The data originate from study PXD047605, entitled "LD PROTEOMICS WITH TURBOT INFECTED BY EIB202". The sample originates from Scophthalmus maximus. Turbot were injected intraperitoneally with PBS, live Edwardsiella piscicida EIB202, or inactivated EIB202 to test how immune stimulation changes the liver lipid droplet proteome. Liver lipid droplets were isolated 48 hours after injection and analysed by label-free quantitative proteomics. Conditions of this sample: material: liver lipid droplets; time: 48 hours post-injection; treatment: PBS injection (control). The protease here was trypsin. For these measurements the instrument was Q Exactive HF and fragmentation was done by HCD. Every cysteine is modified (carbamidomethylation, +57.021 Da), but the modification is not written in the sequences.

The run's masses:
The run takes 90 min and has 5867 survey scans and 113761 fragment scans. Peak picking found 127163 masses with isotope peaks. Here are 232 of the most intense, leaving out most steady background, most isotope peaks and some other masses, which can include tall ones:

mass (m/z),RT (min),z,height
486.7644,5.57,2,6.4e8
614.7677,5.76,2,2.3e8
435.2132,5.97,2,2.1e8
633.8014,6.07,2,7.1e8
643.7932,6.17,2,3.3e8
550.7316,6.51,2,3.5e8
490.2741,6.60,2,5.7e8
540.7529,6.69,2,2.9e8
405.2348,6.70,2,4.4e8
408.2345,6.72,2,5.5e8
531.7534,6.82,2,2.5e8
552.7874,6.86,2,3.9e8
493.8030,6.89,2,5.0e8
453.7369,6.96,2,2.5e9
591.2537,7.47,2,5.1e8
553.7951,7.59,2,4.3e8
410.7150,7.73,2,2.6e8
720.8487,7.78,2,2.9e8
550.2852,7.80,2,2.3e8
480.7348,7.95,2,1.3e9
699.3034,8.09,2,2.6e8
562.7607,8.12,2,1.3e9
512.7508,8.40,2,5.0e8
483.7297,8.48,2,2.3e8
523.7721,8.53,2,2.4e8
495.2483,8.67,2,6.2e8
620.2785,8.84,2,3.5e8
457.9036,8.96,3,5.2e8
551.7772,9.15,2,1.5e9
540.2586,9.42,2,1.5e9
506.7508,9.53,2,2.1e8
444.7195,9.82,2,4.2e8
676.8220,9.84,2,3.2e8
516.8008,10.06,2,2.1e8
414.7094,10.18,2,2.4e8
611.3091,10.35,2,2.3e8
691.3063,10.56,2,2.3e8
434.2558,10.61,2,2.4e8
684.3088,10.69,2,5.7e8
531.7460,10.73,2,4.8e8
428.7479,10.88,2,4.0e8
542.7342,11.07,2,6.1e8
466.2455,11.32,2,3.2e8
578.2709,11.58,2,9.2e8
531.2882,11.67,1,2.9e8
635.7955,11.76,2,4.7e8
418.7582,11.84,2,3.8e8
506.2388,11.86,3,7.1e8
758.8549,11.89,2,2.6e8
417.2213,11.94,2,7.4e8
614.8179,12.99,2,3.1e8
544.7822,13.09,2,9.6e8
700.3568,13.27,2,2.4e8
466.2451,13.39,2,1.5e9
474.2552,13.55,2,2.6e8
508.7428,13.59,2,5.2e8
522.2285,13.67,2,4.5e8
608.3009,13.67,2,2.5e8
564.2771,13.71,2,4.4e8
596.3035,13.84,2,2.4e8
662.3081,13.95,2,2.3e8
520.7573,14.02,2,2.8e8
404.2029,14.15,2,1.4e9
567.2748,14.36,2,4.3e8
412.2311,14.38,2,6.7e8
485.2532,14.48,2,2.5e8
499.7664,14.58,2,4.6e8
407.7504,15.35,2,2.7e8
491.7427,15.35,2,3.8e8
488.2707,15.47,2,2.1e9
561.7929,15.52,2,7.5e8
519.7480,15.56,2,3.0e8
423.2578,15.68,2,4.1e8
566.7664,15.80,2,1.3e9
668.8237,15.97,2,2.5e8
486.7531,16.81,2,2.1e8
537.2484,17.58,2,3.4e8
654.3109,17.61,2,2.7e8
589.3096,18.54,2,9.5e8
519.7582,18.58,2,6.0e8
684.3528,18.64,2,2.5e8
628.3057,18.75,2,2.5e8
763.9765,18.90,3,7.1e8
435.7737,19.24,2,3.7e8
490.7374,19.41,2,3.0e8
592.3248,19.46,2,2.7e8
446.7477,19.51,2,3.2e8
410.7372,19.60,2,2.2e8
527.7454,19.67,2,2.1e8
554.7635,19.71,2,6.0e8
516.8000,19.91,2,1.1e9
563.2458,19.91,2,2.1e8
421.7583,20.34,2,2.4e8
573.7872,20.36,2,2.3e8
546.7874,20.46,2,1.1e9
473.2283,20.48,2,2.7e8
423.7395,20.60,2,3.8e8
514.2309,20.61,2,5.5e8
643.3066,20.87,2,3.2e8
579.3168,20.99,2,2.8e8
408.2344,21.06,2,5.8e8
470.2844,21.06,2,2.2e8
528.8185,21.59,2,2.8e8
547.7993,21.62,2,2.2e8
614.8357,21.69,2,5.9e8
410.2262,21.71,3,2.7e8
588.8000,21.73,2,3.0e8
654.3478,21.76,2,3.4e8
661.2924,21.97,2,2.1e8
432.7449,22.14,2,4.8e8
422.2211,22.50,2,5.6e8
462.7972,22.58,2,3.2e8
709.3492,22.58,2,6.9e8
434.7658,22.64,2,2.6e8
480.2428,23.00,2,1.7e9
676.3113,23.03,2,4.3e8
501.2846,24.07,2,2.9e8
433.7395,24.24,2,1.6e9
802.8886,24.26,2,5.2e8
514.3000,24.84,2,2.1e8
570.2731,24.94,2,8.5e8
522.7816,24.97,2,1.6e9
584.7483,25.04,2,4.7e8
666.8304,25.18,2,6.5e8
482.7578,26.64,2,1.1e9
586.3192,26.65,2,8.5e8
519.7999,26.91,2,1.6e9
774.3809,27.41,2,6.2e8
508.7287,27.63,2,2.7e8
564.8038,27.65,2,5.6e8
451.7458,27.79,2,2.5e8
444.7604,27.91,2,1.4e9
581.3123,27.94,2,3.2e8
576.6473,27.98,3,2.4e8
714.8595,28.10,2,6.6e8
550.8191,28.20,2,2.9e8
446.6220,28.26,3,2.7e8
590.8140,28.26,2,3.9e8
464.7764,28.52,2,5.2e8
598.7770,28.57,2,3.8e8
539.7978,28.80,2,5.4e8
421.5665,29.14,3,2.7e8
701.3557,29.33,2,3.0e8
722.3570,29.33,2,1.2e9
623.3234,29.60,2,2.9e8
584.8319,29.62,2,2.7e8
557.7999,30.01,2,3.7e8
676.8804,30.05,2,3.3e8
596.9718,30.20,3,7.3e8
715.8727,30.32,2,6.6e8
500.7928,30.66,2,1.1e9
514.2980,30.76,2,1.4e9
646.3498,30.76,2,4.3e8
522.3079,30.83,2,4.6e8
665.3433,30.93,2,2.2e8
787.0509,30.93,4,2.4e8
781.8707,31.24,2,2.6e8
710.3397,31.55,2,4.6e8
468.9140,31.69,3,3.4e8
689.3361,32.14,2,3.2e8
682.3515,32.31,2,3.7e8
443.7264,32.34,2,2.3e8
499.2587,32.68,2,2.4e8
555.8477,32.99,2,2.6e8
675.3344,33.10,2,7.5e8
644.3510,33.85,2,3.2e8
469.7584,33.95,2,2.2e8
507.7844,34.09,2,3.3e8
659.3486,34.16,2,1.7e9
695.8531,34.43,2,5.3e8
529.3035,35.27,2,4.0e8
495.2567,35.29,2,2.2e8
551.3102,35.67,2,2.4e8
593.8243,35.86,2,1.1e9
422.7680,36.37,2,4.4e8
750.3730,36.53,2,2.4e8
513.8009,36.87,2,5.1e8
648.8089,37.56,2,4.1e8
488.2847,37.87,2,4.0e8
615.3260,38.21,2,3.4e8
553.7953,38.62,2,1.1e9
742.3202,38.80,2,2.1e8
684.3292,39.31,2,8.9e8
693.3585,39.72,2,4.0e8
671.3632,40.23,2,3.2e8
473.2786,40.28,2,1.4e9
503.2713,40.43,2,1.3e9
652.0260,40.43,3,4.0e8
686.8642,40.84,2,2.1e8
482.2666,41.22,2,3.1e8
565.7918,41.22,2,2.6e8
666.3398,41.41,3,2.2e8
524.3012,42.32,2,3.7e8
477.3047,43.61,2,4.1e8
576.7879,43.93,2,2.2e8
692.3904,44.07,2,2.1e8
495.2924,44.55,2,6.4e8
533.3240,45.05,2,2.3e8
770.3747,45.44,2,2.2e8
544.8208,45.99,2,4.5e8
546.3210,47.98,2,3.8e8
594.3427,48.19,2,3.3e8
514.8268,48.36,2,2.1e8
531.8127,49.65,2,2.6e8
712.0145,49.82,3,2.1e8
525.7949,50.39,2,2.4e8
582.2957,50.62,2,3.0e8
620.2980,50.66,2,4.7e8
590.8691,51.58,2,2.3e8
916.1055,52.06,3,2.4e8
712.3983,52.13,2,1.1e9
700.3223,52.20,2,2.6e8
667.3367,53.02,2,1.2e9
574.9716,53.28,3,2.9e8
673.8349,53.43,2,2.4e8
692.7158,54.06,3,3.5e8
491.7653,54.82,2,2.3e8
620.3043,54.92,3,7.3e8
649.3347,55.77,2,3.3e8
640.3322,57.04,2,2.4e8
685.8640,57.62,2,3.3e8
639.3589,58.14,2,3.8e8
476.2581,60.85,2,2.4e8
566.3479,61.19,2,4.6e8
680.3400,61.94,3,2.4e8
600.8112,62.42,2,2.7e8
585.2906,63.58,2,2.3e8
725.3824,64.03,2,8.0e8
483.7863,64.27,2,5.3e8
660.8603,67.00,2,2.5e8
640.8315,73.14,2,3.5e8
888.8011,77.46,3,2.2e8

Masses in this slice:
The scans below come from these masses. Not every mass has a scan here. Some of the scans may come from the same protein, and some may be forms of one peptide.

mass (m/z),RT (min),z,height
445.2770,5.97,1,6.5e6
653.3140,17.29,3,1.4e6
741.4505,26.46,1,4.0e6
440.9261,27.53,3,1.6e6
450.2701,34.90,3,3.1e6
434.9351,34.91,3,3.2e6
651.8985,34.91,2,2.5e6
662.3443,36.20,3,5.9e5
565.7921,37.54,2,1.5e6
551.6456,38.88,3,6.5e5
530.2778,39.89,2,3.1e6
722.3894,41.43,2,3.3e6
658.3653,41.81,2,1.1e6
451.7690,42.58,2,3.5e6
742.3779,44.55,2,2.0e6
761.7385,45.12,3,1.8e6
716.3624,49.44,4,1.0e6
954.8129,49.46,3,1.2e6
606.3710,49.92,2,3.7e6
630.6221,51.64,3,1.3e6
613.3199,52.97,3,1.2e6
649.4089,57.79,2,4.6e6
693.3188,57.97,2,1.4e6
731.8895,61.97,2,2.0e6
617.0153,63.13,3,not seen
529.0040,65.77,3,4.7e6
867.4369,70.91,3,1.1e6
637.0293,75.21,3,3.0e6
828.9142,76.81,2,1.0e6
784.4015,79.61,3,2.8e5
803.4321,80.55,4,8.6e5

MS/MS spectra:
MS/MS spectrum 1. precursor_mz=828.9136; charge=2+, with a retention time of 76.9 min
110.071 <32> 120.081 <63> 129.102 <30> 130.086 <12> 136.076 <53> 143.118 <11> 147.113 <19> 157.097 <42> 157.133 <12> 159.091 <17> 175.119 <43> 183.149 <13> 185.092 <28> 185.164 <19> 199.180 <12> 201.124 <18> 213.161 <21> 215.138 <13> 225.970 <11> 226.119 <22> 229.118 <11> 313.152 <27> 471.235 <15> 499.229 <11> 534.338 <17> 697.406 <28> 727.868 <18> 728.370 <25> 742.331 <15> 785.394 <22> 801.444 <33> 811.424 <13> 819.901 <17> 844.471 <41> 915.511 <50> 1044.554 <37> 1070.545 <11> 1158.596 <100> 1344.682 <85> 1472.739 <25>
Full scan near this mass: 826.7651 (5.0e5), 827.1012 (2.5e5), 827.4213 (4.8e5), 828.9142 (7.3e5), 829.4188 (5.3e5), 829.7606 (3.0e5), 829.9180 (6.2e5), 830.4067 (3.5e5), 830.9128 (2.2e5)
Best match: SPQWNEAFYFLVR - almost certain
Fragment assignments: {"120.081": "imm(F)", "136.076": "imm(Y)", "157.097": "a2", "159.091": "imm(W)", "175.119": "y1", "185.092": "b2", "185.164": "internal LV-CO", "213.161": "internal LV", "226.119": "internal PQ", "313.152": "b3", "471.235": "a4", "499.229": "b4", "534.338": "y4", "697.406": "y5", "727.868": "y11-H2O^2", "728.370": "y11-NH3^2", "785.394": "y12^2", "819.901": "parent-H2O^2", "844.471": "y6", "915.511": "y7", "1044.554": "y8", "1158.596": "y9", "1344.682": "y10", "1472.739": "y11"}

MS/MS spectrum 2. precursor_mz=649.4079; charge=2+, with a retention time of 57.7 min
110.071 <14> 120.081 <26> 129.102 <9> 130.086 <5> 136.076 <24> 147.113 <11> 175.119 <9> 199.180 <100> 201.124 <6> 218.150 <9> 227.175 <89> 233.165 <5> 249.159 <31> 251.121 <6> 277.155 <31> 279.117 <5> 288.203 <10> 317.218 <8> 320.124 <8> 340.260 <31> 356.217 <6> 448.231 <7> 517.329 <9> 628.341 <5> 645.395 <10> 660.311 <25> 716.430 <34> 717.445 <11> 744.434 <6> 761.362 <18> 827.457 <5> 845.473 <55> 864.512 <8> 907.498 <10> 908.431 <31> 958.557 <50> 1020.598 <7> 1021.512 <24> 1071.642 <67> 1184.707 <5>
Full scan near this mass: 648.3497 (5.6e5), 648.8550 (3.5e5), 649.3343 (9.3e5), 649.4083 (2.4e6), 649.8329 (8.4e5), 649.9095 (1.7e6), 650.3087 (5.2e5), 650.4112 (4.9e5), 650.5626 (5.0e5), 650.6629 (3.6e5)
Best match: IILLEAQSLVAK - almost certain
Fragment assignments: {"129.102": "y1-H2O", "130.086": "y1-NH3", "147.113": "y1", "199.180": "a2", "201.124": "y2-NH3", "218.150": "y2", "227.175": "b2", "317.218": "y3", "340.260": "b3", "356.217": "internal LLE", "517.329": "y5", "645.395": "y6", "716.430": "y7", "827.457": "y8-H2O", "845.473": "y8", "958.557": "y9", "1071.642": "y10"}

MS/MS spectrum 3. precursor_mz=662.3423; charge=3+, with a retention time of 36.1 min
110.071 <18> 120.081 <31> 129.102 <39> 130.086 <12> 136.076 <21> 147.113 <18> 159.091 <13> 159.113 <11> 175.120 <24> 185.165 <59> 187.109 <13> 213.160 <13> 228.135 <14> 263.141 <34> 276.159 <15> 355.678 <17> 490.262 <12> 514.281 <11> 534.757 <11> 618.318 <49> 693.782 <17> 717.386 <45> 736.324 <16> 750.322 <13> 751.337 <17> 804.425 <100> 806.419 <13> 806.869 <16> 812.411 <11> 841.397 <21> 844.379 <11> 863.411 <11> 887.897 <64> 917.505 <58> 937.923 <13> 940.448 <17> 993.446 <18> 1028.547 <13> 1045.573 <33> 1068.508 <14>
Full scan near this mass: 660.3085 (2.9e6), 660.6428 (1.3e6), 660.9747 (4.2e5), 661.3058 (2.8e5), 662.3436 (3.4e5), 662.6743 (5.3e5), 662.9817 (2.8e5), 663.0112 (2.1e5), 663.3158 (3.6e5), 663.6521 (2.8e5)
Best match: GNKEPSPMVQLSVQDVTR - almost certain
Fragment assignments: {"159.113": "internal SV-CO", "175.120": "y1", "187.109": "internal SV", "228.135": "internal VQ", "355.678": "b7^2", "490.262": "y4", "514.281": "y9-H2O^2", "534.757": "b10^2", "618.318": "y5", "717.386": "y6", "804.425": "y7", "841.397": "b8", "917.505": "y8", "940.448": "b9", "1028.547": "y9-NH3", "1045.573": "y9", "1068.508": "b10"}

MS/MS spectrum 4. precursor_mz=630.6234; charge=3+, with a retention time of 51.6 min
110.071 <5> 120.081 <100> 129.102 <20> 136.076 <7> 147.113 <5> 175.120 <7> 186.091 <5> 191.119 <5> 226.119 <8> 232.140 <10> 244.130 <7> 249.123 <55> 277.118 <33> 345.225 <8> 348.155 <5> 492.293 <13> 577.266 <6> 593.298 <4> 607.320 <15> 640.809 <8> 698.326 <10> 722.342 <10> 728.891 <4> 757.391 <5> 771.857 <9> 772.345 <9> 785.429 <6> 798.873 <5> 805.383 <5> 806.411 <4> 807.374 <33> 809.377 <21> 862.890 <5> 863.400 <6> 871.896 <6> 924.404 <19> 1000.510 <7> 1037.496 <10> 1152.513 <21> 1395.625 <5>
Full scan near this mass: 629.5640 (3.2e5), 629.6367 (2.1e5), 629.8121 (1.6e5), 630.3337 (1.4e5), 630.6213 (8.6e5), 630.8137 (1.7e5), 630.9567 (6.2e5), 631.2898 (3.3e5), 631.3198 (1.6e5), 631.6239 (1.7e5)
Best match: FEAFDKDLDSDDFLGR - almost certain
Fragment assignments: {"120.081": "imm(F)", "175.120": "y1", "232.140": "y2", "244.130": "internal DK", "249.123": "a2", "277.118": "b2", "345.225": "y3", "348.155": "b3", "492.293": "y4", "607.320": "y5", "640.809": "y11^2", "698.326": "y12^2", "722.342": "y6", "771.857": "y13^2", "807.374": "y14^2", "809.377": "y7", "862.890": "y15-H2O^2", "871.896": "y15^2", "924.404": "y8", "1037.496": "y9", "1152.513": "y10", "1395.625": "y12"}

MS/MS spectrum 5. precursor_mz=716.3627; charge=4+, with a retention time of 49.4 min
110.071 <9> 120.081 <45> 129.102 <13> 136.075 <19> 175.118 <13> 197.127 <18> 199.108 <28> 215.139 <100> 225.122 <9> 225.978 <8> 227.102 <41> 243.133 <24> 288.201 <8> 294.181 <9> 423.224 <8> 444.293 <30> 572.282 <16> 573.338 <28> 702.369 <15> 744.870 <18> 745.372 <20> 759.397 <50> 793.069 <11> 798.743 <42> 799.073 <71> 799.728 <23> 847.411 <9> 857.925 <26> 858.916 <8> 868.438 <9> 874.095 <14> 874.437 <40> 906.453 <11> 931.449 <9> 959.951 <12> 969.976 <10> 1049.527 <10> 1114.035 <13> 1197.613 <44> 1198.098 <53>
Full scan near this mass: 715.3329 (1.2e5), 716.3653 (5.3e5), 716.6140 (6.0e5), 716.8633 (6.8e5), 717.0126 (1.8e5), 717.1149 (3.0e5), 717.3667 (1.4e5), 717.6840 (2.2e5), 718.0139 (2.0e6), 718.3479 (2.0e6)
Best match: EIPEPAEVLRPHTSPSTDFGEEGVLR - highly likely
Fragment assignments: {"110.071": "imm(H)", "120.081": "imm(F)", "175.118": "y1", "199.108": "internal PE-CO", "215.139": "a2", "225.122": "b2-H2O", "227.102": "internal PE", "243.133": "b2", "288.201": "y2", "444.293": "y4", "573.338": "y5", "702.369": "y6", "759.397": "y7", "798.743": "y22^3", "799.073": "y22^3 isotope", "847.411": "b8-H2O", "874.095": "y24^3", "874.437": "y24^3 isotope", "906.453": "y8", "969.976": "b18-H2O^2", "1197.613": "y22^2"}

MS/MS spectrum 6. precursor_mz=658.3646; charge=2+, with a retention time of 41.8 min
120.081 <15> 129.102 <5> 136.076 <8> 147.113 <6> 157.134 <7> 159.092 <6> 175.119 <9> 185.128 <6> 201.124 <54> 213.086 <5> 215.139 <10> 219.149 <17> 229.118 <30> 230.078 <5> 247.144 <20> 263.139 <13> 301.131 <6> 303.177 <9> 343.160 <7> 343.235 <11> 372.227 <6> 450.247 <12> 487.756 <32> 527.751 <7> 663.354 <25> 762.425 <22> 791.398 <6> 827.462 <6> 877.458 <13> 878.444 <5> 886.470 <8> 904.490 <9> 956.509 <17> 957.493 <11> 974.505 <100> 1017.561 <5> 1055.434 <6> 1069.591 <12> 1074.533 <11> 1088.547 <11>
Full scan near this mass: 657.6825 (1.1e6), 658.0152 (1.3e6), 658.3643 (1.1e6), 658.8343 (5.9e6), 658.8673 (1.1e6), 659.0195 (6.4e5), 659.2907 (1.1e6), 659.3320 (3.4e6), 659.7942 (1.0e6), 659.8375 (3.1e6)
Best match: VFIEQADGLPVK - highly likely
Fragment assignments: {"120.081": "imm(F)", "129.102": "y1-H2O", "147.113": "y1", "219.149": "a2", "247.144": "b2", "343.235": "y3", "827.462": "y8", "956.509": "y9", "1069.591": "y10"}

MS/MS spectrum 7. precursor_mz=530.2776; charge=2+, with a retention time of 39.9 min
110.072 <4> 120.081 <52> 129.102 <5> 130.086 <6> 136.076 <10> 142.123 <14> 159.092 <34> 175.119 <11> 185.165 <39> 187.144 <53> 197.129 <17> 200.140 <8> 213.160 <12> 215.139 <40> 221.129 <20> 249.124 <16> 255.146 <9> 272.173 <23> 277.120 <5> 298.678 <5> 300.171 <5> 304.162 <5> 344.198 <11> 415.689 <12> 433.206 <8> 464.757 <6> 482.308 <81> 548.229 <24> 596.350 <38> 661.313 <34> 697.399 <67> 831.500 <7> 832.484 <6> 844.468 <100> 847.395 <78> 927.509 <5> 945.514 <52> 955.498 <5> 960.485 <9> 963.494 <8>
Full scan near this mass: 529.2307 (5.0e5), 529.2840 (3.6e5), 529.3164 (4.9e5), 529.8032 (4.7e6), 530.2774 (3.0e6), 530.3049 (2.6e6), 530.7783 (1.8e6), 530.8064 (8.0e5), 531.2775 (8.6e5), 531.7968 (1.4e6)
Best match: VLWLDEER - almost certain
Fragment assignments: {"159.092": "imm(W)", "175.119": "y1", "185.165": "a2", "213.160": "b2", "304.162": "y2", "415.689": "y6-NH3^2", "433.206": "y3", "548.229": "y4", "661.313": "y5", "847.395": "y6", "960.485": "y7"}
Further peaks fit a co-eluting peptide: ITFTNPLPR/2 at m/z 529.80, with b2 215.139, y2 272.173, y4 482.308, y5 596.350, y6 697.399, y7 844.468, y8 945.514

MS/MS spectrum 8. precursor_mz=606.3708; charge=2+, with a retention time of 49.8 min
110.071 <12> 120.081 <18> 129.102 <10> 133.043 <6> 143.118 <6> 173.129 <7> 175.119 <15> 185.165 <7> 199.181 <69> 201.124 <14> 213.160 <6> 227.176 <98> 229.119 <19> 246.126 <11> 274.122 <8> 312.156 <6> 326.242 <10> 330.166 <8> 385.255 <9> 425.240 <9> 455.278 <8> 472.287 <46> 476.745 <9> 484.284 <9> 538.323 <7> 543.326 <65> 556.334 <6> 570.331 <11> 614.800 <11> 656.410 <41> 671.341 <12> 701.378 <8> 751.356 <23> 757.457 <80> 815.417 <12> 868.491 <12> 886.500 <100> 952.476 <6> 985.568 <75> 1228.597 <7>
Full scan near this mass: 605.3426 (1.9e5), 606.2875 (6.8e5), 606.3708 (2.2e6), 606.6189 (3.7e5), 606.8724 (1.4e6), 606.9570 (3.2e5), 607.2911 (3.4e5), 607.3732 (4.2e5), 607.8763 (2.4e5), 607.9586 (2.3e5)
Best match: LLVETIAPSIR - almost certain
Fragment assignments: {"173.129": "internal SI-CO", "175.119": "y1", "185.165": "internal LV-CO", "199.181": "a2", "201.124": "internal SI", "213.160": "internal LV", "227.176": "b2", "229.119": "internal VE", "312.156": "internal VET-H2O", "326.242": "b3", "330.166": "internal VET", "472.287": "y4", "484.284": "y9-H2O^2", "538.323": "b5-H2O", "543.326": "y5", "556.334": "b5", "656.410": "y6", "757.457": "y7", "868.491": "y8-H2O", "886.500": "y8", "985.568": "y9"}

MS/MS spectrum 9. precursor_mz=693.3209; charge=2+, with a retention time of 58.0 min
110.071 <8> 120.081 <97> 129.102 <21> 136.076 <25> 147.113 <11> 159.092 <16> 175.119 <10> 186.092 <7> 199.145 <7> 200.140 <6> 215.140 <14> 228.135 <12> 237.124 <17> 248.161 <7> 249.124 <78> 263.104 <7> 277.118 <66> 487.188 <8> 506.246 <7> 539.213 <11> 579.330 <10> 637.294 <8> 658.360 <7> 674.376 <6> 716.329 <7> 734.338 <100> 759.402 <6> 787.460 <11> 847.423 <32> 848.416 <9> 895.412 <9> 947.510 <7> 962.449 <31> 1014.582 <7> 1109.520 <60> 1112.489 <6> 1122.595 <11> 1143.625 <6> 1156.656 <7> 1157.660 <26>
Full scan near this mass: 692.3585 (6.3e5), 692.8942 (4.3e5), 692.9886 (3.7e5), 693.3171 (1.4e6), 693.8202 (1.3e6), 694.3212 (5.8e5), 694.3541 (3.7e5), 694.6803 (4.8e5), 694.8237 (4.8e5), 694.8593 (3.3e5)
Best match: FEFDLPMEETK - almost certain
Fragment assignments: {"120.081": "imm(F)", "129.102": "y1-H2O", "147.113": "y1", "248.161": "y2", "249.124": "a2", "263.104": "internal FD", "277.118": "b2", "487.188": "internal PMEE", "506.246": "y4", "539.213": "b4", "716.329": "y6-H2O", "734.338": "y6", "847.423": "y7", "962.449": "y8", "1109.520": "y9"}

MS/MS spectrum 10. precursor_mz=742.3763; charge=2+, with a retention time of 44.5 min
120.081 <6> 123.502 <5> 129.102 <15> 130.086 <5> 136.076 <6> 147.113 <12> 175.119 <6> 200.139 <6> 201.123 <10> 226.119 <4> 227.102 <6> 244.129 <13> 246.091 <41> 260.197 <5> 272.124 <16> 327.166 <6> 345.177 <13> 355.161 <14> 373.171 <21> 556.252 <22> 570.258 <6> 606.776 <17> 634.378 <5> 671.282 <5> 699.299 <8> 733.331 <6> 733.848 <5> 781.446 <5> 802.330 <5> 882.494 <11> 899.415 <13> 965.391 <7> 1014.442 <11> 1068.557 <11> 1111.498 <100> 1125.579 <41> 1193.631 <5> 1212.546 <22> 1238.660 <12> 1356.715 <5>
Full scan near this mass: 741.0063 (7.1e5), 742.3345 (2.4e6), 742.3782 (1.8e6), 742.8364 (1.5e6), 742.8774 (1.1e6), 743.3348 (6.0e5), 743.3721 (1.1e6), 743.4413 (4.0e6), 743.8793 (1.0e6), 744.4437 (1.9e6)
Best match: MNIGGETFTSSVIK - almost certain
Fragment assignments: {"120.081": "imm(F)", "129.102": "y1-H2O", "130.086": "y1-NH3", "147.113": "y1", "246.091": "b2", "260.197": "y2", "634.378": "y6", "781.446": "y7", "882.494": "y8", "1068.557": "y10", "1125.579": "y11", "1238.660": "y12"}

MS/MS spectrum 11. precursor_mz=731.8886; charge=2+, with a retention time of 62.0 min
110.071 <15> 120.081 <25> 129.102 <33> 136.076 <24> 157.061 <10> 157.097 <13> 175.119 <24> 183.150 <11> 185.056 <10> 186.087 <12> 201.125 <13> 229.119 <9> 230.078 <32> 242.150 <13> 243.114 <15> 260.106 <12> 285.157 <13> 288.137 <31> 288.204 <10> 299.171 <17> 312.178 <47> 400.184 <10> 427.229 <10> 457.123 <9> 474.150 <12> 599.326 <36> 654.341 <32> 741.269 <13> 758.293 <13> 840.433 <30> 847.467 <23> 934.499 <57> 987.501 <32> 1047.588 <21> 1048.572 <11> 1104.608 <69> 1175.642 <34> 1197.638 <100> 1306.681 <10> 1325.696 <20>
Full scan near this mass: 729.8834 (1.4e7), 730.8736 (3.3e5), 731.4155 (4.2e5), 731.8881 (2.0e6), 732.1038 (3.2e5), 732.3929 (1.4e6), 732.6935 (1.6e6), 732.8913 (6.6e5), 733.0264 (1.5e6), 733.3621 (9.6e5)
Best match: GVMAGLSDPYAILR - almost certain
Fragment assignments: {"129.102": "a2", "136.076": "imm(Y)", "157.097": "b2", "175.119": "y1", "242.150": "internal AGL", "260.106": "internal MAG", "288.137": "b3", "288.204": "y2", "847.467": "y7", "934.499": "y8", "1047.588": "y9", "1104.608": "y10", "1175.642": "y11", "1306.681": "y12"}

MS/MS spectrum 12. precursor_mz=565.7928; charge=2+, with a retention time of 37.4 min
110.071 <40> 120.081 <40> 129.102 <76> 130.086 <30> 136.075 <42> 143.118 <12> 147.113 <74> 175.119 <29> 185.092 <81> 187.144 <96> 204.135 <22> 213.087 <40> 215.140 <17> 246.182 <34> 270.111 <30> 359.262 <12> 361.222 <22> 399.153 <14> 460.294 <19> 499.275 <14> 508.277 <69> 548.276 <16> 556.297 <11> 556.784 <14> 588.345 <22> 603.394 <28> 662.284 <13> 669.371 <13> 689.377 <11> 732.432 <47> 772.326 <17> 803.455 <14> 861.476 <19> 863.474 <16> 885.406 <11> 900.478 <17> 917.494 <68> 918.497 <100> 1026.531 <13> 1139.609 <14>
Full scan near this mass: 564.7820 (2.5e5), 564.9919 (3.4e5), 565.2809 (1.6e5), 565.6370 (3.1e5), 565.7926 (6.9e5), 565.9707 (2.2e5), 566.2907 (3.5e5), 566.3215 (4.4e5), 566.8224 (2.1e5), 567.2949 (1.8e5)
Best match: DPGEEMLIVK - almost certain
Fragment assignments: {"129.102": "y1-H2O", "130.086": "y1-NH3", "147.113": "y1", "185.092": "a2", "213.087": "b2", "246.182": "y2", "270.111": "b3", "359.262": "y3", "399.153": "b4", "499.275": "y9-H2O^2", "508.277": "y9^2", "556.784": "parent-H2O^2", "603.394": "y5", "732.432": "y6", "772.326": "b7", "861.476": "y7", "885.406": "b8", "900.478": "y8-H2O", "918.497": "y8"}

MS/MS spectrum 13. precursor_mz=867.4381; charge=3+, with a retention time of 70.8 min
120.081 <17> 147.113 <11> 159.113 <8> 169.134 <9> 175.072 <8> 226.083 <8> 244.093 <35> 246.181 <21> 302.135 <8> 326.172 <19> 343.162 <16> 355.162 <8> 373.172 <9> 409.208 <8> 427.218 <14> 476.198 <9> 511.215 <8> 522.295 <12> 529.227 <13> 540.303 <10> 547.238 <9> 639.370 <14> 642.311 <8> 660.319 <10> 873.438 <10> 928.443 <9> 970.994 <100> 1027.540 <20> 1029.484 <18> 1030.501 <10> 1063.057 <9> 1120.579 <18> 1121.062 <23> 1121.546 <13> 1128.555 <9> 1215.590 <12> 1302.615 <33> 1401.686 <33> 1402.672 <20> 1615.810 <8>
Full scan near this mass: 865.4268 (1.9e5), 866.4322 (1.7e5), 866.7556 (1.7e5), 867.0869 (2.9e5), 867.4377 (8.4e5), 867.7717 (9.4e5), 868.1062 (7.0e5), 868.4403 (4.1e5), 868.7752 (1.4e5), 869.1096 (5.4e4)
Best match: SSSVDALPVETIVSSVTSHEDVDVK - almost certain
Fragment assignments: {"147.113": "y1", "175.072": "b2", "244.093": "b3-H2O", "246.181": "y2", "302.135": "internal SVD", "326.172": "internal PVE", "343.162": "b4-H2O", "373.172": "internal SVDA", "427.218": "internal PVET", "476.198": "b5", "529.227": "b6-H2O", "540.303": "internal PVETI", "547.238": "b6", "639.370": "internal PVETIV", "642.311": "b7-H2O", "660.319": "b7", "928.443": "y8", "970.994": "y18^2", "1027.540": "y19^2", "1029.484": "y9", "1063.057": "y20^2", "1120.579": "y21^2", "1128.555": "y10", "1215.590": "y11", "1302.615": "y12", "1401.686": "y13", "1615.810": "y15"}

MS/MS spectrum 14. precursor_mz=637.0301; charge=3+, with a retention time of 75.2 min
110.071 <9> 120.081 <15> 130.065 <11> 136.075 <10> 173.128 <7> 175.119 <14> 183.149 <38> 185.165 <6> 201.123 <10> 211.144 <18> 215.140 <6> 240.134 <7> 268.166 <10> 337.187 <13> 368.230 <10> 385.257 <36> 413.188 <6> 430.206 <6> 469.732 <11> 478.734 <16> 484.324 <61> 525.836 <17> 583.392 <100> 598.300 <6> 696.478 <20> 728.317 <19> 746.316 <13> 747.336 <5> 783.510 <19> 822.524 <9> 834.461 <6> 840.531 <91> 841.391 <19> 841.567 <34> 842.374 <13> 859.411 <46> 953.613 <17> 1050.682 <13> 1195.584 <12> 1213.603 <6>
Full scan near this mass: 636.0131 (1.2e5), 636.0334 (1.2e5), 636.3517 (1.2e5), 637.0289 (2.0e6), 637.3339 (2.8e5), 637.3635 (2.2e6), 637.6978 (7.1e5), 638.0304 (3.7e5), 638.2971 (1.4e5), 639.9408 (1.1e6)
Best match: FSHSWTLPIGSLVVPIR - almost certain
Fragment assignments: {"110.071": "imm(H)", "120.081": "imm(F)", "173.128": "internal SL-CO", "175.119": "y1", "183.149": "internal LP-CO", "201.123": "internal SL", "211.144": "internal LP", "215.140": "internal TL", "268.166": "internal PIG", "368.230": "y3-NH3", "385.257": "y3", "430.206": "b7^2", "469.732": "b8-H2O^2", "478.734": "b8^2", "484.324": "y4", "525.836": "y10^2", "583.392": "y5", "598.300": "b11-H2O^2", "696.478": "y6", "728.317": "b6-H2O", "783.510": "y7", "822.524": "y8-H2O", "840.531": "y8", "841.391": "b7-H2O", "859.411": "b7", "953.613": "y9", "1195.584": "b11-H2O", "1213.603": "b11"}

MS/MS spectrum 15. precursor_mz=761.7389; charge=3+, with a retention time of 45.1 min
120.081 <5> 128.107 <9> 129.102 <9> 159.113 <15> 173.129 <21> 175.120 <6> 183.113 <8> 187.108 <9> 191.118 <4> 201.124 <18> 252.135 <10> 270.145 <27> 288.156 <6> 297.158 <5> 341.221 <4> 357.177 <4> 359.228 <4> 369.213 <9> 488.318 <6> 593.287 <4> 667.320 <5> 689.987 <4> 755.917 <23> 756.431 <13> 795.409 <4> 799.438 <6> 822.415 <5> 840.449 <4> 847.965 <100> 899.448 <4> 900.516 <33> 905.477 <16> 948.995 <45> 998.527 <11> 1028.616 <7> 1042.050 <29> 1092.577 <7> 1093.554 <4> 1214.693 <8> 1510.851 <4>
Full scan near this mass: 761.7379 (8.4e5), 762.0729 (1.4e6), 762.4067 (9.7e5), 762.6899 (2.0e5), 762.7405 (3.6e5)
Best match: VTSVSDPSPAQWKPVTDTVLR - almost certain
Fragment assignments: {"159.113": "internal SV-CO", "173.129": "a2", "175.120": "y1", "183.113": "b2-H2O", "187.108": "internal SV", "201.124": "b2", "270.145": "b3-H2O", "288.156": "b3", "297.158": "internal PAQ", "369.213": "b4-H2O", "488.318": "y4", "667.320": "internal PSPAQW", "755.917": "y13^2", "799.438": "y14^2", "847.965": "y15^2", "900.516": "y8", "905.477": "y16^2", "948.995": "y17^2", "998.527": "y18^2", "1028.616": "y9", "1042.050": "y19^2", "1092.577": "y20^2", "1214.693": "y10", "1510.851": "y13"}

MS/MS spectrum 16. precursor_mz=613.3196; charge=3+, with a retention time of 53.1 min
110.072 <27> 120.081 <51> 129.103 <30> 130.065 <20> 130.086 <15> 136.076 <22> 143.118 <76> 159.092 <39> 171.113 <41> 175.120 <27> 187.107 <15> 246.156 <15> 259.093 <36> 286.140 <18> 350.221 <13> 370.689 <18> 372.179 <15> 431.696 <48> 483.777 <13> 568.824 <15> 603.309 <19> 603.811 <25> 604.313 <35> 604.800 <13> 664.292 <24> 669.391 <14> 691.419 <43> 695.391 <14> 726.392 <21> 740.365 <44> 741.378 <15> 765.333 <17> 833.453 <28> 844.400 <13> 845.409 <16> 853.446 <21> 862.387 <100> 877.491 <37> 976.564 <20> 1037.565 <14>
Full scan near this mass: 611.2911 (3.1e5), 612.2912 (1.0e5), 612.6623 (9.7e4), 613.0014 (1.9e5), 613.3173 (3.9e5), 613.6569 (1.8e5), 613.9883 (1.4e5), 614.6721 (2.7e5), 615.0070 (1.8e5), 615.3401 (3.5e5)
Best match: VHLVLEWVPTASESDR - highly likely
Fragment assignments: {"110.072": "imm(H)", "159.092": "imm(W)", "175.120": "y1", "350.221": "b3", "431.696": "y8^2", "664.292": "y6", "691.419": "b6", "765.333": "y7", "862.387": "y8", "877.491": "b7", "976.564": "b8"}

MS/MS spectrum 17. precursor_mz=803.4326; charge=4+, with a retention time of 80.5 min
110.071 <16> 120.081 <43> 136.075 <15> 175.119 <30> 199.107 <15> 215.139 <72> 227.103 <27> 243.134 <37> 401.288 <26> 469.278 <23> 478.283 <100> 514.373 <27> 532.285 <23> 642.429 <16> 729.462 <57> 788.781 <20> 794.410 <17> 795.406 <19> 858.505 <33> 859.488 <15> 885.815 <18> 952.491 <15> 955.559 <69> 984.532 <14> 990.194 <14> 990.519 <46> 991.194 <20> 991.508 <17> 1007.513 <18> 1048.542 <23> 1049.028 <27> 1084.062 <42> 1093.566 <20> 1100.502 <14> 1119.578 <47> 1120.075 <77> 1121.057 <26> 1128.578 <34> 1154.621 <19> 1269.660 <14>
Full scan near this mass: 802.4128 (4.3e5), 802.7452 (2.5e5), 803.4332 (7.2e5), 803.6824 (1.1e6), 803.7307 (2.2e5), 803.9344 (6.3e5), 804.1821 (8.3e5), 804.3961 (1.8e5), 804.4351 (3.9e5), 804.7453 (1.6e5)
Best match: ELLAEPHLVLDQWFHLDGAAPESQILLR - highly likely
Fragment assignments: {"110.071": "imm(H)", "120.081": "imm(F)", "175.119": "y1", "199.107": "internal EP-CO", "215.139": "a2", "227.103": "internal EP", "243.134": "b2", "401.288": "y3", "469.278": "y8-H2O^2", "478.283": "y8^2", "514.373": "y4", "642.429": "y5", "729.462": "y6", "858.505": "y7", "885.815": "y23^3", "955.559": "y8", "990.194": "y26^3", "1048.542": "y18^2", "1049.028": "b18-NH3^2", "1084.062": "b19-H2O^2", "1119.578": "b20-H2O^2", "1120.075": "b20-H2O^2 isotope", "1128.578": "b20^2"}

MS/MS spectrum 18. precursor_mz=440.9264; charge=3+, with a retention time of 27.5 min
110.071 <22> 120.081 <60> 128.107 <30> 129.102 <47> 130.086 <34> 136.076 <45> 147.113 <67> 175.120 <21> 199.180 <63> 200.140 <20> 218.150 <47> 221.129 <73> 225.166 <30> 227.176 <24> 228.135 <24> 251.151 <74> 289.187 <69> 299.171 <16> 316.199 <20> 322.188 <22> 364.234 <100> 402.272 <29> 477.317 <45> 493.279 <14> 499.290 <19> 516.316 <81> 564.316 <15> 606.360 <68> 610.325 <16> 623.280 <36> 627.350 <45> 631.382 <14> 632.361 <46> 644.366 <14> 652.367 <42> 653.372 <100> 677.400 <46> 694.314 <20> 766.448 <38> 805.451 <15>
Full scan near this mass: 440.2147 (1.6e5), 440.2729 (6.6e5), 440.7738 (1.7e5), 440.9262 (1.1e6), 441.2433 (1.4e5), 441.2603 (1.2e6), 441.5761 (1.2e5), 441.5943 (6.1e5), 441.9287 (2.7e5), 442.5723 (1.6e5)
Best match: IHLLEAQNLAAK - almost certain
Fragment assignments: {"110.071": "imm(H)", "129.102": "y1-H2O", "130.086": "y1-NH3", "147.113": "y1", "199.180": "internal LL-CO", "200.140": "y2-H2O", "218.150": "y2", "227.176": "internal LL", "228.135": "internal NL", "251.151": "b2", "289.187": "y3", "299.171": "internal NLA", "364.234": "b3", "402.272": "y4", "477.317": "b4", "493.279": "internal HLLE", "499.290": "y5-NH3", "516.316": "y5", "606.360": "b5", "627.350": "y6-NH3", "644.366": "y6", "677.400": "b6", "805.451": "b7"}

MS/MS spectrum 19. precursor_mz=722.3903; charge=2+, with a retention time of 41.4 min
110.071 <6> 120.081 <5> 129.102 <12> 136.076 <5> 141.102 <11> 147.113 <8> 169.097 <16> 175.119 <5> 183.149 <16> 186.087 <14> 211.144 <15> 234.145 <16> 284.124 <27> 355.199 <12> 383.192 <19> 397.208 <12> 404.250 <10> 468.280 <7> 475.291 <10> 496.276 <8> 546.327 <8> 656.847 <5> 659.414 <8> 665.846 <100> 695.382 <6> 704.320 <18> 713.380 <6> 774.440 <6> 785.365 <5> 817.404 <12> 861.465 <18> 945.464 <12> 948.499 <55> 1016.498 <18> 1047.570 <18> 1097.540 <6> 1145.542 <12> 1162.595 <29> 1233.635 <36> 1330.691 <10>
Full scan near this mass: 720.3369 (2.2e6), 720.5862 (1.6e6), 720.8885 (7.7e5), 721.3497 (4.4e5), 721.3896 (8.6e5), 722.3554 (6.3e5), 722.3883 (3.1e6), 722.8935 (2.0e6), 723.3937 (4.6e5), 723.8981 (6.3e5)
Best match: IPADVSSDLAAGLSK - almost certain
Fragment assignments: {"129.102": "y1-H2O", "141.102": "internal PA-CO", "147.113": "y1", "169.097": "internal PA", "183.149": "a2", "211.144": "b2", "234.145": "y2", "284.124": "internal PAD", "383.192": "internal PADV", "397.208": "b4", "404.250": "y4", "468.280": "a5", "475.291": "y5", "496.276": "b5", "546.327": "y6", "656.847": "y14-H2O^2", "659.414": "y7", "665.846": "y14^2", "713.380": "parent-H2O^2", "774.440": "y8", "785.365": "b8", "861.465": "y9", "948.499": "y10", "1047.570": "y11", "1097.540": "b12", "1162.595": "y12", "1233.635": "y13", "1330.691": "y14"}
Further peaks fit a co-eluting peptide: ANLEAQIAEAEER/2 at m/z 722.35, with y1 175.119, b2 186.087, y6 704.320, y7 817.404, y8 945.464, y9 1016.498, y10 1145.542

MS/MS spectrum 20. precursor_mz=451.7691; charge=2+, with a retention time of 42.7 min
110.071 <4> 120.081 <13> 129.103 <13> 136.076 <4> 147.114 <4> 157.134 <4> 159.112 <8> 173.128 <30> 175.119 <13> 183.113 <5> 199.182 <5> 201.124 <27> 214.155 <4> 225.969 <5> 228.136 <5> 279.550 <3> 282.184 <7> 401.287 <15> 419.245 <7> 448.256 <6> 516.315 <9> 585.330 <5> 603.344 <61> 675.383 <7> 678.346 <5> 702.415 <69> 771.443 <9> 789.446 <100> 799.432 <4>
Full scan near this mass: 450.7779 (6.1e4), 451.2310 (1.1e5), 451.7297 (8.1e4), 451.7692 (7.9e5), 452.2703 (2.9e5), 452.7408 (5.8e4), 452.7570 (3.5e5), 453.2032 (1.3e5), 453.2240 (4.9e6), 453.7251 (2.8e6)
Best match: ISVSDIIR - almost certain
Fragment assignments: {"173.128": "a2", "175.119": "y1", "183.113": "b2-H2O", "201.124": "b2", "282.184": "b3-H2O", "401.287": "y3", "516.315": "y4", "585.330": "y5-H2O", "603.344": "y5", "702.415": "y6", "771.443": "y7-H2O", "789.446": "y7"}

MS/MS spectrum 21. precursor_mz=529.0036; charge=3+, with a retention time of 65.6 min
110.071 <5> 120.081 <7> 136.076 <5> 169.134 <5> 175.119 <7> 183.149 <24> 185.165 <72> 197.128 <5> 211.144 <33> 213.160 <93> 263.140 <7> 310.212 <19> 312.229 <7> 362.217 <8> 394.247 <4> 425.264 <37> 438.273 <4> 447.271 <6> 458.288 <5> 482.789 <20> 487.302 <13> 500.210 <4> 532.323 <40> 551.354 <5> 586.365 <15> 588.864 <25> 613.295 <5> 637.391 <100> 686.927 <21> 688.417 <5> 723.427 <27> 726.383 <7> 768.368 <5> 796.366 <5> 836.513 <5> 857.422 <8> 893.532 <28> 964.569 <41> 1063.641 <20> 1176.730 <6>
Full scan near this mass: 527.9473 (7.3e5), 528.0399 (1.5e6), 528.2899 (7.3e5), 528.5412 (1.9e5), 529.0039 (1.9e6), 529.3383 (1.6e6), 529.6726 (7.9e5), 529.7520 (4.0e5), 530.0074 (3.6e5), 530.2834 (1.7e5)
Best match: LVVPLVAGLHVAQLR - almost certain
Fragment assignments: {"110.071": "imm(H)", "169.134": "internal VP-CO", "175.119": "y1", "183.149": "internal PL-CO", "185.165": "a2", "197.128": "internal VP", "211.144": "internal PL", "213.160": "b2", "310.212": "internal VPL", "312.229": "b3", "362.217": "y6^2", "425.264": "y12^3", "438.273": "internal PLVAG", "447.271": "y8^2", "458.288": "y13^3", "482.789": "y9^2", "487.302": "y4", "532.323": "y10^2", "551.354": "internal PLVAGL", "586.365": "y5", "588.864": "y11^2", "637.391": "y12^2", "686.927": "y13^2", "723.427": "y6", "836.513": "y7", "893.532": "y8", "964.569": "y9", "1063.641": "y10", "1176.730": "y11"}

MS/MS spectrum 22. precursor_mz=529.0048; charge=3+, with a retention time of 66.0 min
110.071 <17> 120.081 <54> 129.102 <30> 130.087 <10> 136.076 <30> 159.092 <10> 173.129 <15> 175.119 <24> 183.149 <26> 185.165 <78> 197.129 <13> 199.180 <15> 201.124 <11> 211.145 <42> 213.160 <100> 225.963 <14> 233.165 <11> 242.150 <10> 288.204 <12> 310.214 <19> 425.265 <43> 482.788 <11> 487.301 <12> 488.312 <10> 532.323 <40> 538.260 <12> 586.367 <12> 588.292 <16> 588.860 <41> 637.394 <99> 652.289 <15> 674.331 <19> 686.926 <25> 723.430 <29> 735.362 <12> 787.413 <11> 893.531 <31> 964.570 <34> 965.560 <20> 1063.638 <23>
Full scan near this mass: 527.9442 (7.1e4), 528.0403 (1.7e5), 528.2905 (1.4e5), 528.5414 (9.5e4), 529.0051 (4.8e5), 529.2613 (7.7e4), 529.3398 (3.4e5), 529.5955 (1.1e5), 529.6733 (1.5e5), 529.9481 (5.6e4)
The same precursor as scan 21 and at about the same time. Shared peaks include scan 21's y9, y9^2, y10, y10^2, y11^2, y12^2, y12^3 and y13^2.
Best match: LVVPLVAGLHVAQLR - almost certain
Fragment assignments: {"110.071": "imm(H)", "175.119": "y1", "183.149": "internal PL-CO", "185.165": "a2", "197.129": "internal VP", "211.145": "internal PL", "213.160": "b2", "242.150": "internal QL", "288.204": "y2", "310.214": "internal VPL", "425.265": "y12^3", "482.788": "y9^2", "487.301": "y4", "532.323": "y10^2", "586.367": "y5", "588.860": "y11^2", "637.394": "y12^2", "686.926": "y13^2", "723.430": "y6", "893.531": "y8", "964.570": "y9", "1063.638": "y10"}

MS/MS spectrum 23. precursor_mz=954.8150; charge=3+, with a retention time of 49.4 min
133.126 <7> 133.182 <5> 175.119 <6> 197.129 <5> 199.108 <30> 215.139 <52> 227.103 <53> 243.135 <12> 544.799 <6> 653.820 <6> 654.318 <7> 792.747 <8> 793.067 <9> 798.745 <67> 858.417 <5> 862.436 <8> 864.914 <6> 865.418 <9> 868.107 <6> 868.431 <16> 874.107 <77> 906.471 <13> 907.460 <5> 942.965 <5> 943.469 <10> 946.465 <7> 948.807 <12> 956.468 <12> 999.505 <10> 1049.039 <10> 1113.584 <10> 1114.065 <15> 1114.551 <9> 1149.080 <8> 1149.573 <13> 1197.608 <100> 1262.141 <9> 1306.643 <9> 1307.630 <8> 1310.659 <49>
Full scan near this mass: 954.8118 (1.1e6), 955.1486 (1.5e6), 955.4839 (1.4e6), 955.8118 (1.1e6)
Same neutral mass as scan 5, in a different charge state and at about the same time. Recurring here: scan 5's b2, y1, y8, y22^2 and y24^3.
Best match: EIPEPAEVLRPHTSPSTDFGEEGVLR - highly likely
Fragment assignments: {"175.119": "y1", "199.108": "internal PE-CO", "215.139": "a2", "227.103": "internal PE", "243.135": "b2", "653.820": "y12^2", "654.318": "y12^2 isotope", "862.436": "b16-NH3^2", "864.914": "y16^2", "865.418": "y16^2 isotope", "874.107": "y24^3", "906.471": "y8", "942.965": "y17^2", "943.469": "y17^2 isotope", "948.807": "parent-H2O^3", "999.505": "y18^2", "1049.039": "y19^2", "1149.080": "y21^2", "1149.573": "y21^2 isotope", "1197.608": "y22^2", "1262.141": "y23^2", "1306.643": "y12", "1310.659": "y24^2"}

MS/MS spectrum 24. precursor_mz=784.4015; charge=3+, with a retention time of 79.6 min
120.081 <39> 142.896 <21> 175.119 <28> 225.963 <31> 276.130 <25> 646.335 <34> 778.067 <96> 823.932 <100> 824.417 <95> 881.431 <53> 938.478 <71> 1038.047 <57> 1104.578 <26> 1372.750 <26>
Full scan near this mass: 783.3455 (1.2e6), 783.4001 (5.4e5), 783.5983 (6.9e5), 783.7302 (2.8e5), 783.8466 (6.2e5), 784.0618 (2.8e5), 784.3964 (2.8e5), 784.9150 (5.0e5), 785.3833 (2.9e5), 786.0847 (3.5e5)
Best match: none found

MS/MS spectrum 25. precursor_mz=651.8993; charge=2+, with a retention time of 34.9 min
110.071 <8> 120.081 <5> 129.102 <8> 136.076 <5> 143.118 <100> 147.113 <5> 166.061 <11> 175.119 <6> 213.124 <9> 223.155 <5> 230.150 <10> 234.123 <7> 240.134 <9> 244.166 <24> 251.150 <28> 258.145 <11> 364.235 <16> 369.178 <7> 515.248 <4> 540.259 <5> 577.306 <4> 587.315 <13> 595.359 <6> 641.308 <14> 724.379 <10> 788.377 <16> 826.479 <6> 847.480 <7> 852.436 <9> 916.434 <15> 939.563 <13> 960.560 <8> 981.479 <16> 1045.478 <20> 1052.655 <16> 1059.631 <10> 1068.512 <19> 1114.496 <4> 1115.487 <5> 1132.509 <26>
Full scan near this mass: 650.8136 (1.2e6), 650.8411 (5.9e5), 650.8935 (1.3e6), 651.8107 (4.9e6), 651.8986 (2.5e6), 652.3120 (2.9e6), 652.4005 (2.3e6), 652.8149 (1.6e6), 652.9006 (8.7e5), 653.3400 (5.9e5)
Best match: IHLLAGQNLVPK - almost certain
Fragment assignments: {"110.071": "imm(H)", "129.102": "y1-H2O", "147.113": "y1", "223.155": "a2", "244.166": "y2", "251.150": "b2", "364.235": "b3", "595.359": "y11^2", "826.479": "y8", "847.480": "b8", "939.563": "y9", "960.560": "b9", "1052.655": "y10", "1059.631": "b10"}

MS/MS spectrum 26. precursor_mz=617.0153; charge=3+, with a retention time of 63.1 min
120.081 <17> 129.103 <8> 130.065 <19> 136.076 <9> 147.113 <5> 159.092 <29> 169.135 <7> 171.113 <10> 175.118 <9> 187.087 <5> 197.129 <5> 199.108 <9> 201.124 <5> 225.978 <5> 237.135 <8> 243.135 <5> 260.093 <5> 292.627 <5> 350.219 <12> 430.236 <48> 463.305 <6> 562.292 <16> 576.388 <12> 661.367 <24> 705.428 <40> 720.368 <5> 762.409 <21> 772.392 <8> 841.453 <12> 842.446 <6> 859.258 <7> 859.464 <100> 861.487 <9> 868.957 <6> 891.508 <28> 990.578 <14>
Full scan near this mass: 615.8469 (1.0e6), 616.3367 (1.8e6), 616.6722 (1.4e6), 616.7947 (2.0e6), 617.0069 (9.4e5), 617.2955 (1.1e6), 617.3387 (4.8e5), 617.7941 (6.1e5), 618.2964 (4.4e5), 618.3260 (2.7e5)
Best match: VHLILEWVPTVSNSVR - almost certain
Fragment assignments: {"159.092": "imm(W)", "169.135": "internal VP-CO", "171.113": "internal PT-CO", "175.118": "y1", "197.129": "internal VP", "199.108": "internal PT", "201.124": "internal TV", "237.135": "b2", "243.135": "internal LE", "350.219": "b3", "430.236": "y8^2", "463.305": "b4", "562.292": "y5", "576.388": "b5", "661.367": "y6", "705.428": "b6", "762.409": "y7", "841.453": "y8-H2O", "842.446": "y8-NH3", "859.464": "y8", "891.508": "b7", "990.578": "b8"}

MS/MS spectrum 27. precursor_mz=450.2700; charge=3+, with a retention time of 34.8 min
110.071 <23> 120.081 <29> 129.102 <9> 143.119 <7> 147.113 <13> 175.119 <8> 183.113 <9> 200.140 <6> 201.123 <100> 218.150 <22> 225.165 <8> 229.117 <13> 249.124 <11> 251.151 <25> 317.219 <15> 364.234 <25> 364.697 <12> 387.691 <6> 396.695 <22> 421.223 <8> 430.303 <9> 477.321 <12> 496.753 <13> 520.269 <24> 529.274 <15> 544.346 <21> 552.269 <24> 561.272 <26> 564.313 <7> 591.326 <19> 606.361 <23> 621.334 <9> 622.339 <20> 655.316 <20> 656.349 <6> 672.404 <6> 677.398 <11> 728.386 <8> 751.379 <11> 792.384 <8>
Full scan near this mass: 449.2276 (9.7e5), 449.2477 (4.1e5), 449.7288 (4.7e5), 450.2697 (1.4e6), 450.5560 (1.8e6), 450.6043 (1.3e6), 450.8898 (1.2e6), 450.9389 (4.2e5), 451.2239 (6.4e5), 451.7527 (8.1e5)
Best match: IHLLEAQNLVAK - almost certain
Fragment assignments: {"110.071": "imm(H)", "129.102": "y1-H2O", "147.113": "y1", "200.140": "y2-H2O", "201.123": "y2-NH3", "218.150": "y2", "251.151": "b2", "317.219": "y3", "364.234": "b3", "430.303": "y4", "477.321": "b4", "544.346": "y5", "606.361": "b5", "672.404": "y6", "677.398": "b6"}

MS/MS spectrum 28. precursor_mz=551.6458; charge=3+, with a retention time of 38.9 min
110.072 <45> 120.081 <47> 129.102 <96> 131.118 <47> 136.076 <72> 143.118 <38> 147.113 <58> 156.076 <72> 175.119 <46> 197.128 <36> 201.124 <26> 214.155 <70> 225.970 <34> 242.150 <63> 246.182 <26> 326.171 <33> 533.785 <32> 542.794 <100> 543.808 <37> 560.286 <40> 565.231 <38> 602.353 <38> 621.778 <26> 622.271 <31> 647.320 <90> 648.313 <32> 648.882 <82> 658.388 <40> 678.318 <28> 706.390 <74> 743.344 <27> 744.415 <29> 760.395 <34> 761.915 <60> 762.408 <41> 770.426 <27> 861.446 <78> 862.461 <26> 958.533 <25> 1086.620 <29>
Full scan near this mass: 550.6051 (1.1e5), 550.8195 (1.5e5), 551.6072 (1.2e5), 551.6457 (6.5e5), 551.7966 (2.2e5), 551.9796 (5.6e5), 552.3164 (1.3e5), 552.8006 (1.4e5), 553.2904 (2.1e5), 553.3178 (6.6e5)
Best match: IQDPLKQDIDIQVK - almost certain
Fragment assignments: {"129.102": "y1-H2O", "147.113": "y1", "214.155": "a2", "242.150": "b2", "246.182": "y2", "326.171": "internal DPL", "543.808": "y9^2", "602.353": "y5", "648.882": "y11^2", "706.390": "y12^2", "761.915": "y13-NH3^2", "770.426": "y13^2", "1086.620": "y9"}

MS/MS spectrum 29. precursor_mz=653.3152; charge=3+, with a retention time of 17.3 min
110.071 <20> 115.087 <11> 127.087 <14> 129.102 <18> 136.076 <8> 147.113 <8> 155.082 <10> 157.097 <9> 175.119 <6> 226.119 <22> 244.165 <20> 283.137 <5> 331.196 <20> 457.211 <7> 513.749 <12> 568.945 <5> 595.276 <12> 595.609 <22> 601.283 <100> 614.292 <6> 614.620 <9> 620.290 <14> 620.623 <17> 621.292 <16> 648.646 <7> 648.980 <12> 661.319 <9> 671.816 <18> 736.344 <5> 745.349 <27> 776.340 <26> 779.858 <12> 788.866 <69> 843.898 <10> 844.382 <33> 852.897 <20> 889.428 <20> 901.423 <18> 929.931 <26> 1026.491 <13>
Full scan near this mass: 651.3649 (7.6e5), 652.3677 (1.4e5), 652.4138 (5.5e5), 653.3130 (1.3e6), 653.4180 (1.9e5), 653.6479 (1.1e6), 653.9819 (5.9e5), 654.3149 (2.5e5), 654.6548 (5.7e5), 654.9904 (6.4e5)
Best match: VGPQSFTSQHIDNTDSPK - almost certain
Fragment assignments: {"110.071": "imm(H)", "127.087": "internal GP-CO", "129.102": "a2", "147.113": "y1", "155.082": "internal GP", "157.097": "b2", "226.119": "internal PQ", "244.165": "y2", "331.196": "y3", "513.749": "y9^2", "601.283": "y16^3", "620.290": "y17^3", "620.623": "y17^3 isotope", "621.292": "y11^2", "661.319": "y6", "671.816": "y12^2", "736.344": "y13-H2O^2", "745.349": "y13^2", "776.340": "y7", "779.858": "y14-H2O^2", "788.866": "y14^2", "843.898": "y15-H2O^2", "844.382": "y15-NH3^2", "852.897": "y15^2", "889.428": "y8", "901.423": "y16^2", "929.931": "y17^2", "1026.491": "y9"}

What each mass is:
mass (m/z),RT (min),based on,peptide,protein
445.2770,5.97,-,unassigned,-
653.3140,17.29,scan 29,VGPQSFTSQHIDNTDSPK,esyt1b
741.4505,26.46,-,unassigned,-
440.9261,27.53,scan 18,IHLLEAQNLAAK,esyt1b
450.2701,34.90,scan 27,IHLLEAQNLVAK,esyt1b
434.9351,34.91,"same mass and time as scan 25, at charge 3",IHLLAGQNLVPK,esyt1b
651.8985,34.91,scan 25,IHLLAGQNLVPK,esyt1b
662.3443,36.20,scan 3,GNKEPSPMVQLSVQDVTR,esyt1b
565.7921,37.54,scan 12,DPGEEMLIVK,esyt1b
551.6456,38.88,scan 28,IQDPLKQDIDIQVK,esyt1b
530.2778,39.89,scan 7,VLWLDEER,esyt1b
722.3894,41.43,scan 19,IPADVSSDLAAGLSK,esyt1b
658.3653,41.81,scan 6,VFIEQADGLPVK,esyt1b
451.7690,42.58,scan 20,ISVSDIIR,esyt1b
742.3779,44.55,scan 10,MNIGGETFTSSVIK,esyt1b
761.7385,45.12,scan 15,VTSVSDPSPAQWKPVTDTVLR,esyt1b
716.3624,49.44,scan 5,EIPEPAEVLRPHTSPSTDFGEEGVLR,esyt1b
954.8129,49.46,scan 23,EIPEPAEVLRPHTSPSTDFGEEGVLR,esyt1b
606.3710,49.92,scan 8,LLVETIAPSIR,esyt1b
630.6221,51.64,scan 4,FEAFDKDLDSDDFLGR,esyt1b
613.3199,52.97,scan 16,VHLVLEWVPTASESDR,esyt1b
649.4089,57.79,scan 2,IILLEAQSLVAK,esyt1b
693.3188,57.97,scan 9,FEFDLPMEETK,esyt1b
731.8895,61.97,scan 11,GVMAGLSDPYAILR,esyt1b
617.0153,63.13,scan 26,VHLILEWVPTVSNSVR,esyt1b
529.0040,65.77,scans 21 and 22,LVVPLVAGLHVAQLR,esyt1b
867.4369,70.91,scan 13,SSSVDALPVETIVSSVTSHEDVDVK,esyt1b
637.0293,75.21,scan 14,FSHSWTLPIGSLVVPIR,esyt1b
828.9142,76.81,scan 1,SPQWNEAFYFLVR,esyt1b
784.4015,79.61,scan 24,unassigned,-
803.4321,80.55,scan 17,ELLAEPHLVLDQWFHLDGAAPESQILLR,esyt1b

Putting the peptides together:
- Scans 1, 2, 3, 4, 5, 6, 7, 8, 9, 10, 11, 12, 13, 14, 15, 16, 17, 18, 19, 20, 21, 22, 23, 25, 26, 27, 28 and 29: 26 peptides of Extended synaptotagmin-1-like (esyt1b, A0A8D3CCH3). These scans cover residues 151-161, 299-313, 323-334, 340-371, 487-504, 525-538, 587-609, 629-640, 658-671, 740-755, 781-792, 844-860, 908-953, 992-1003, 1077-1084, 1183-1205, 1399-1436, 1492-1507, 1535-1550, 1656-1683 and 1778-1788 of its 1836 residues.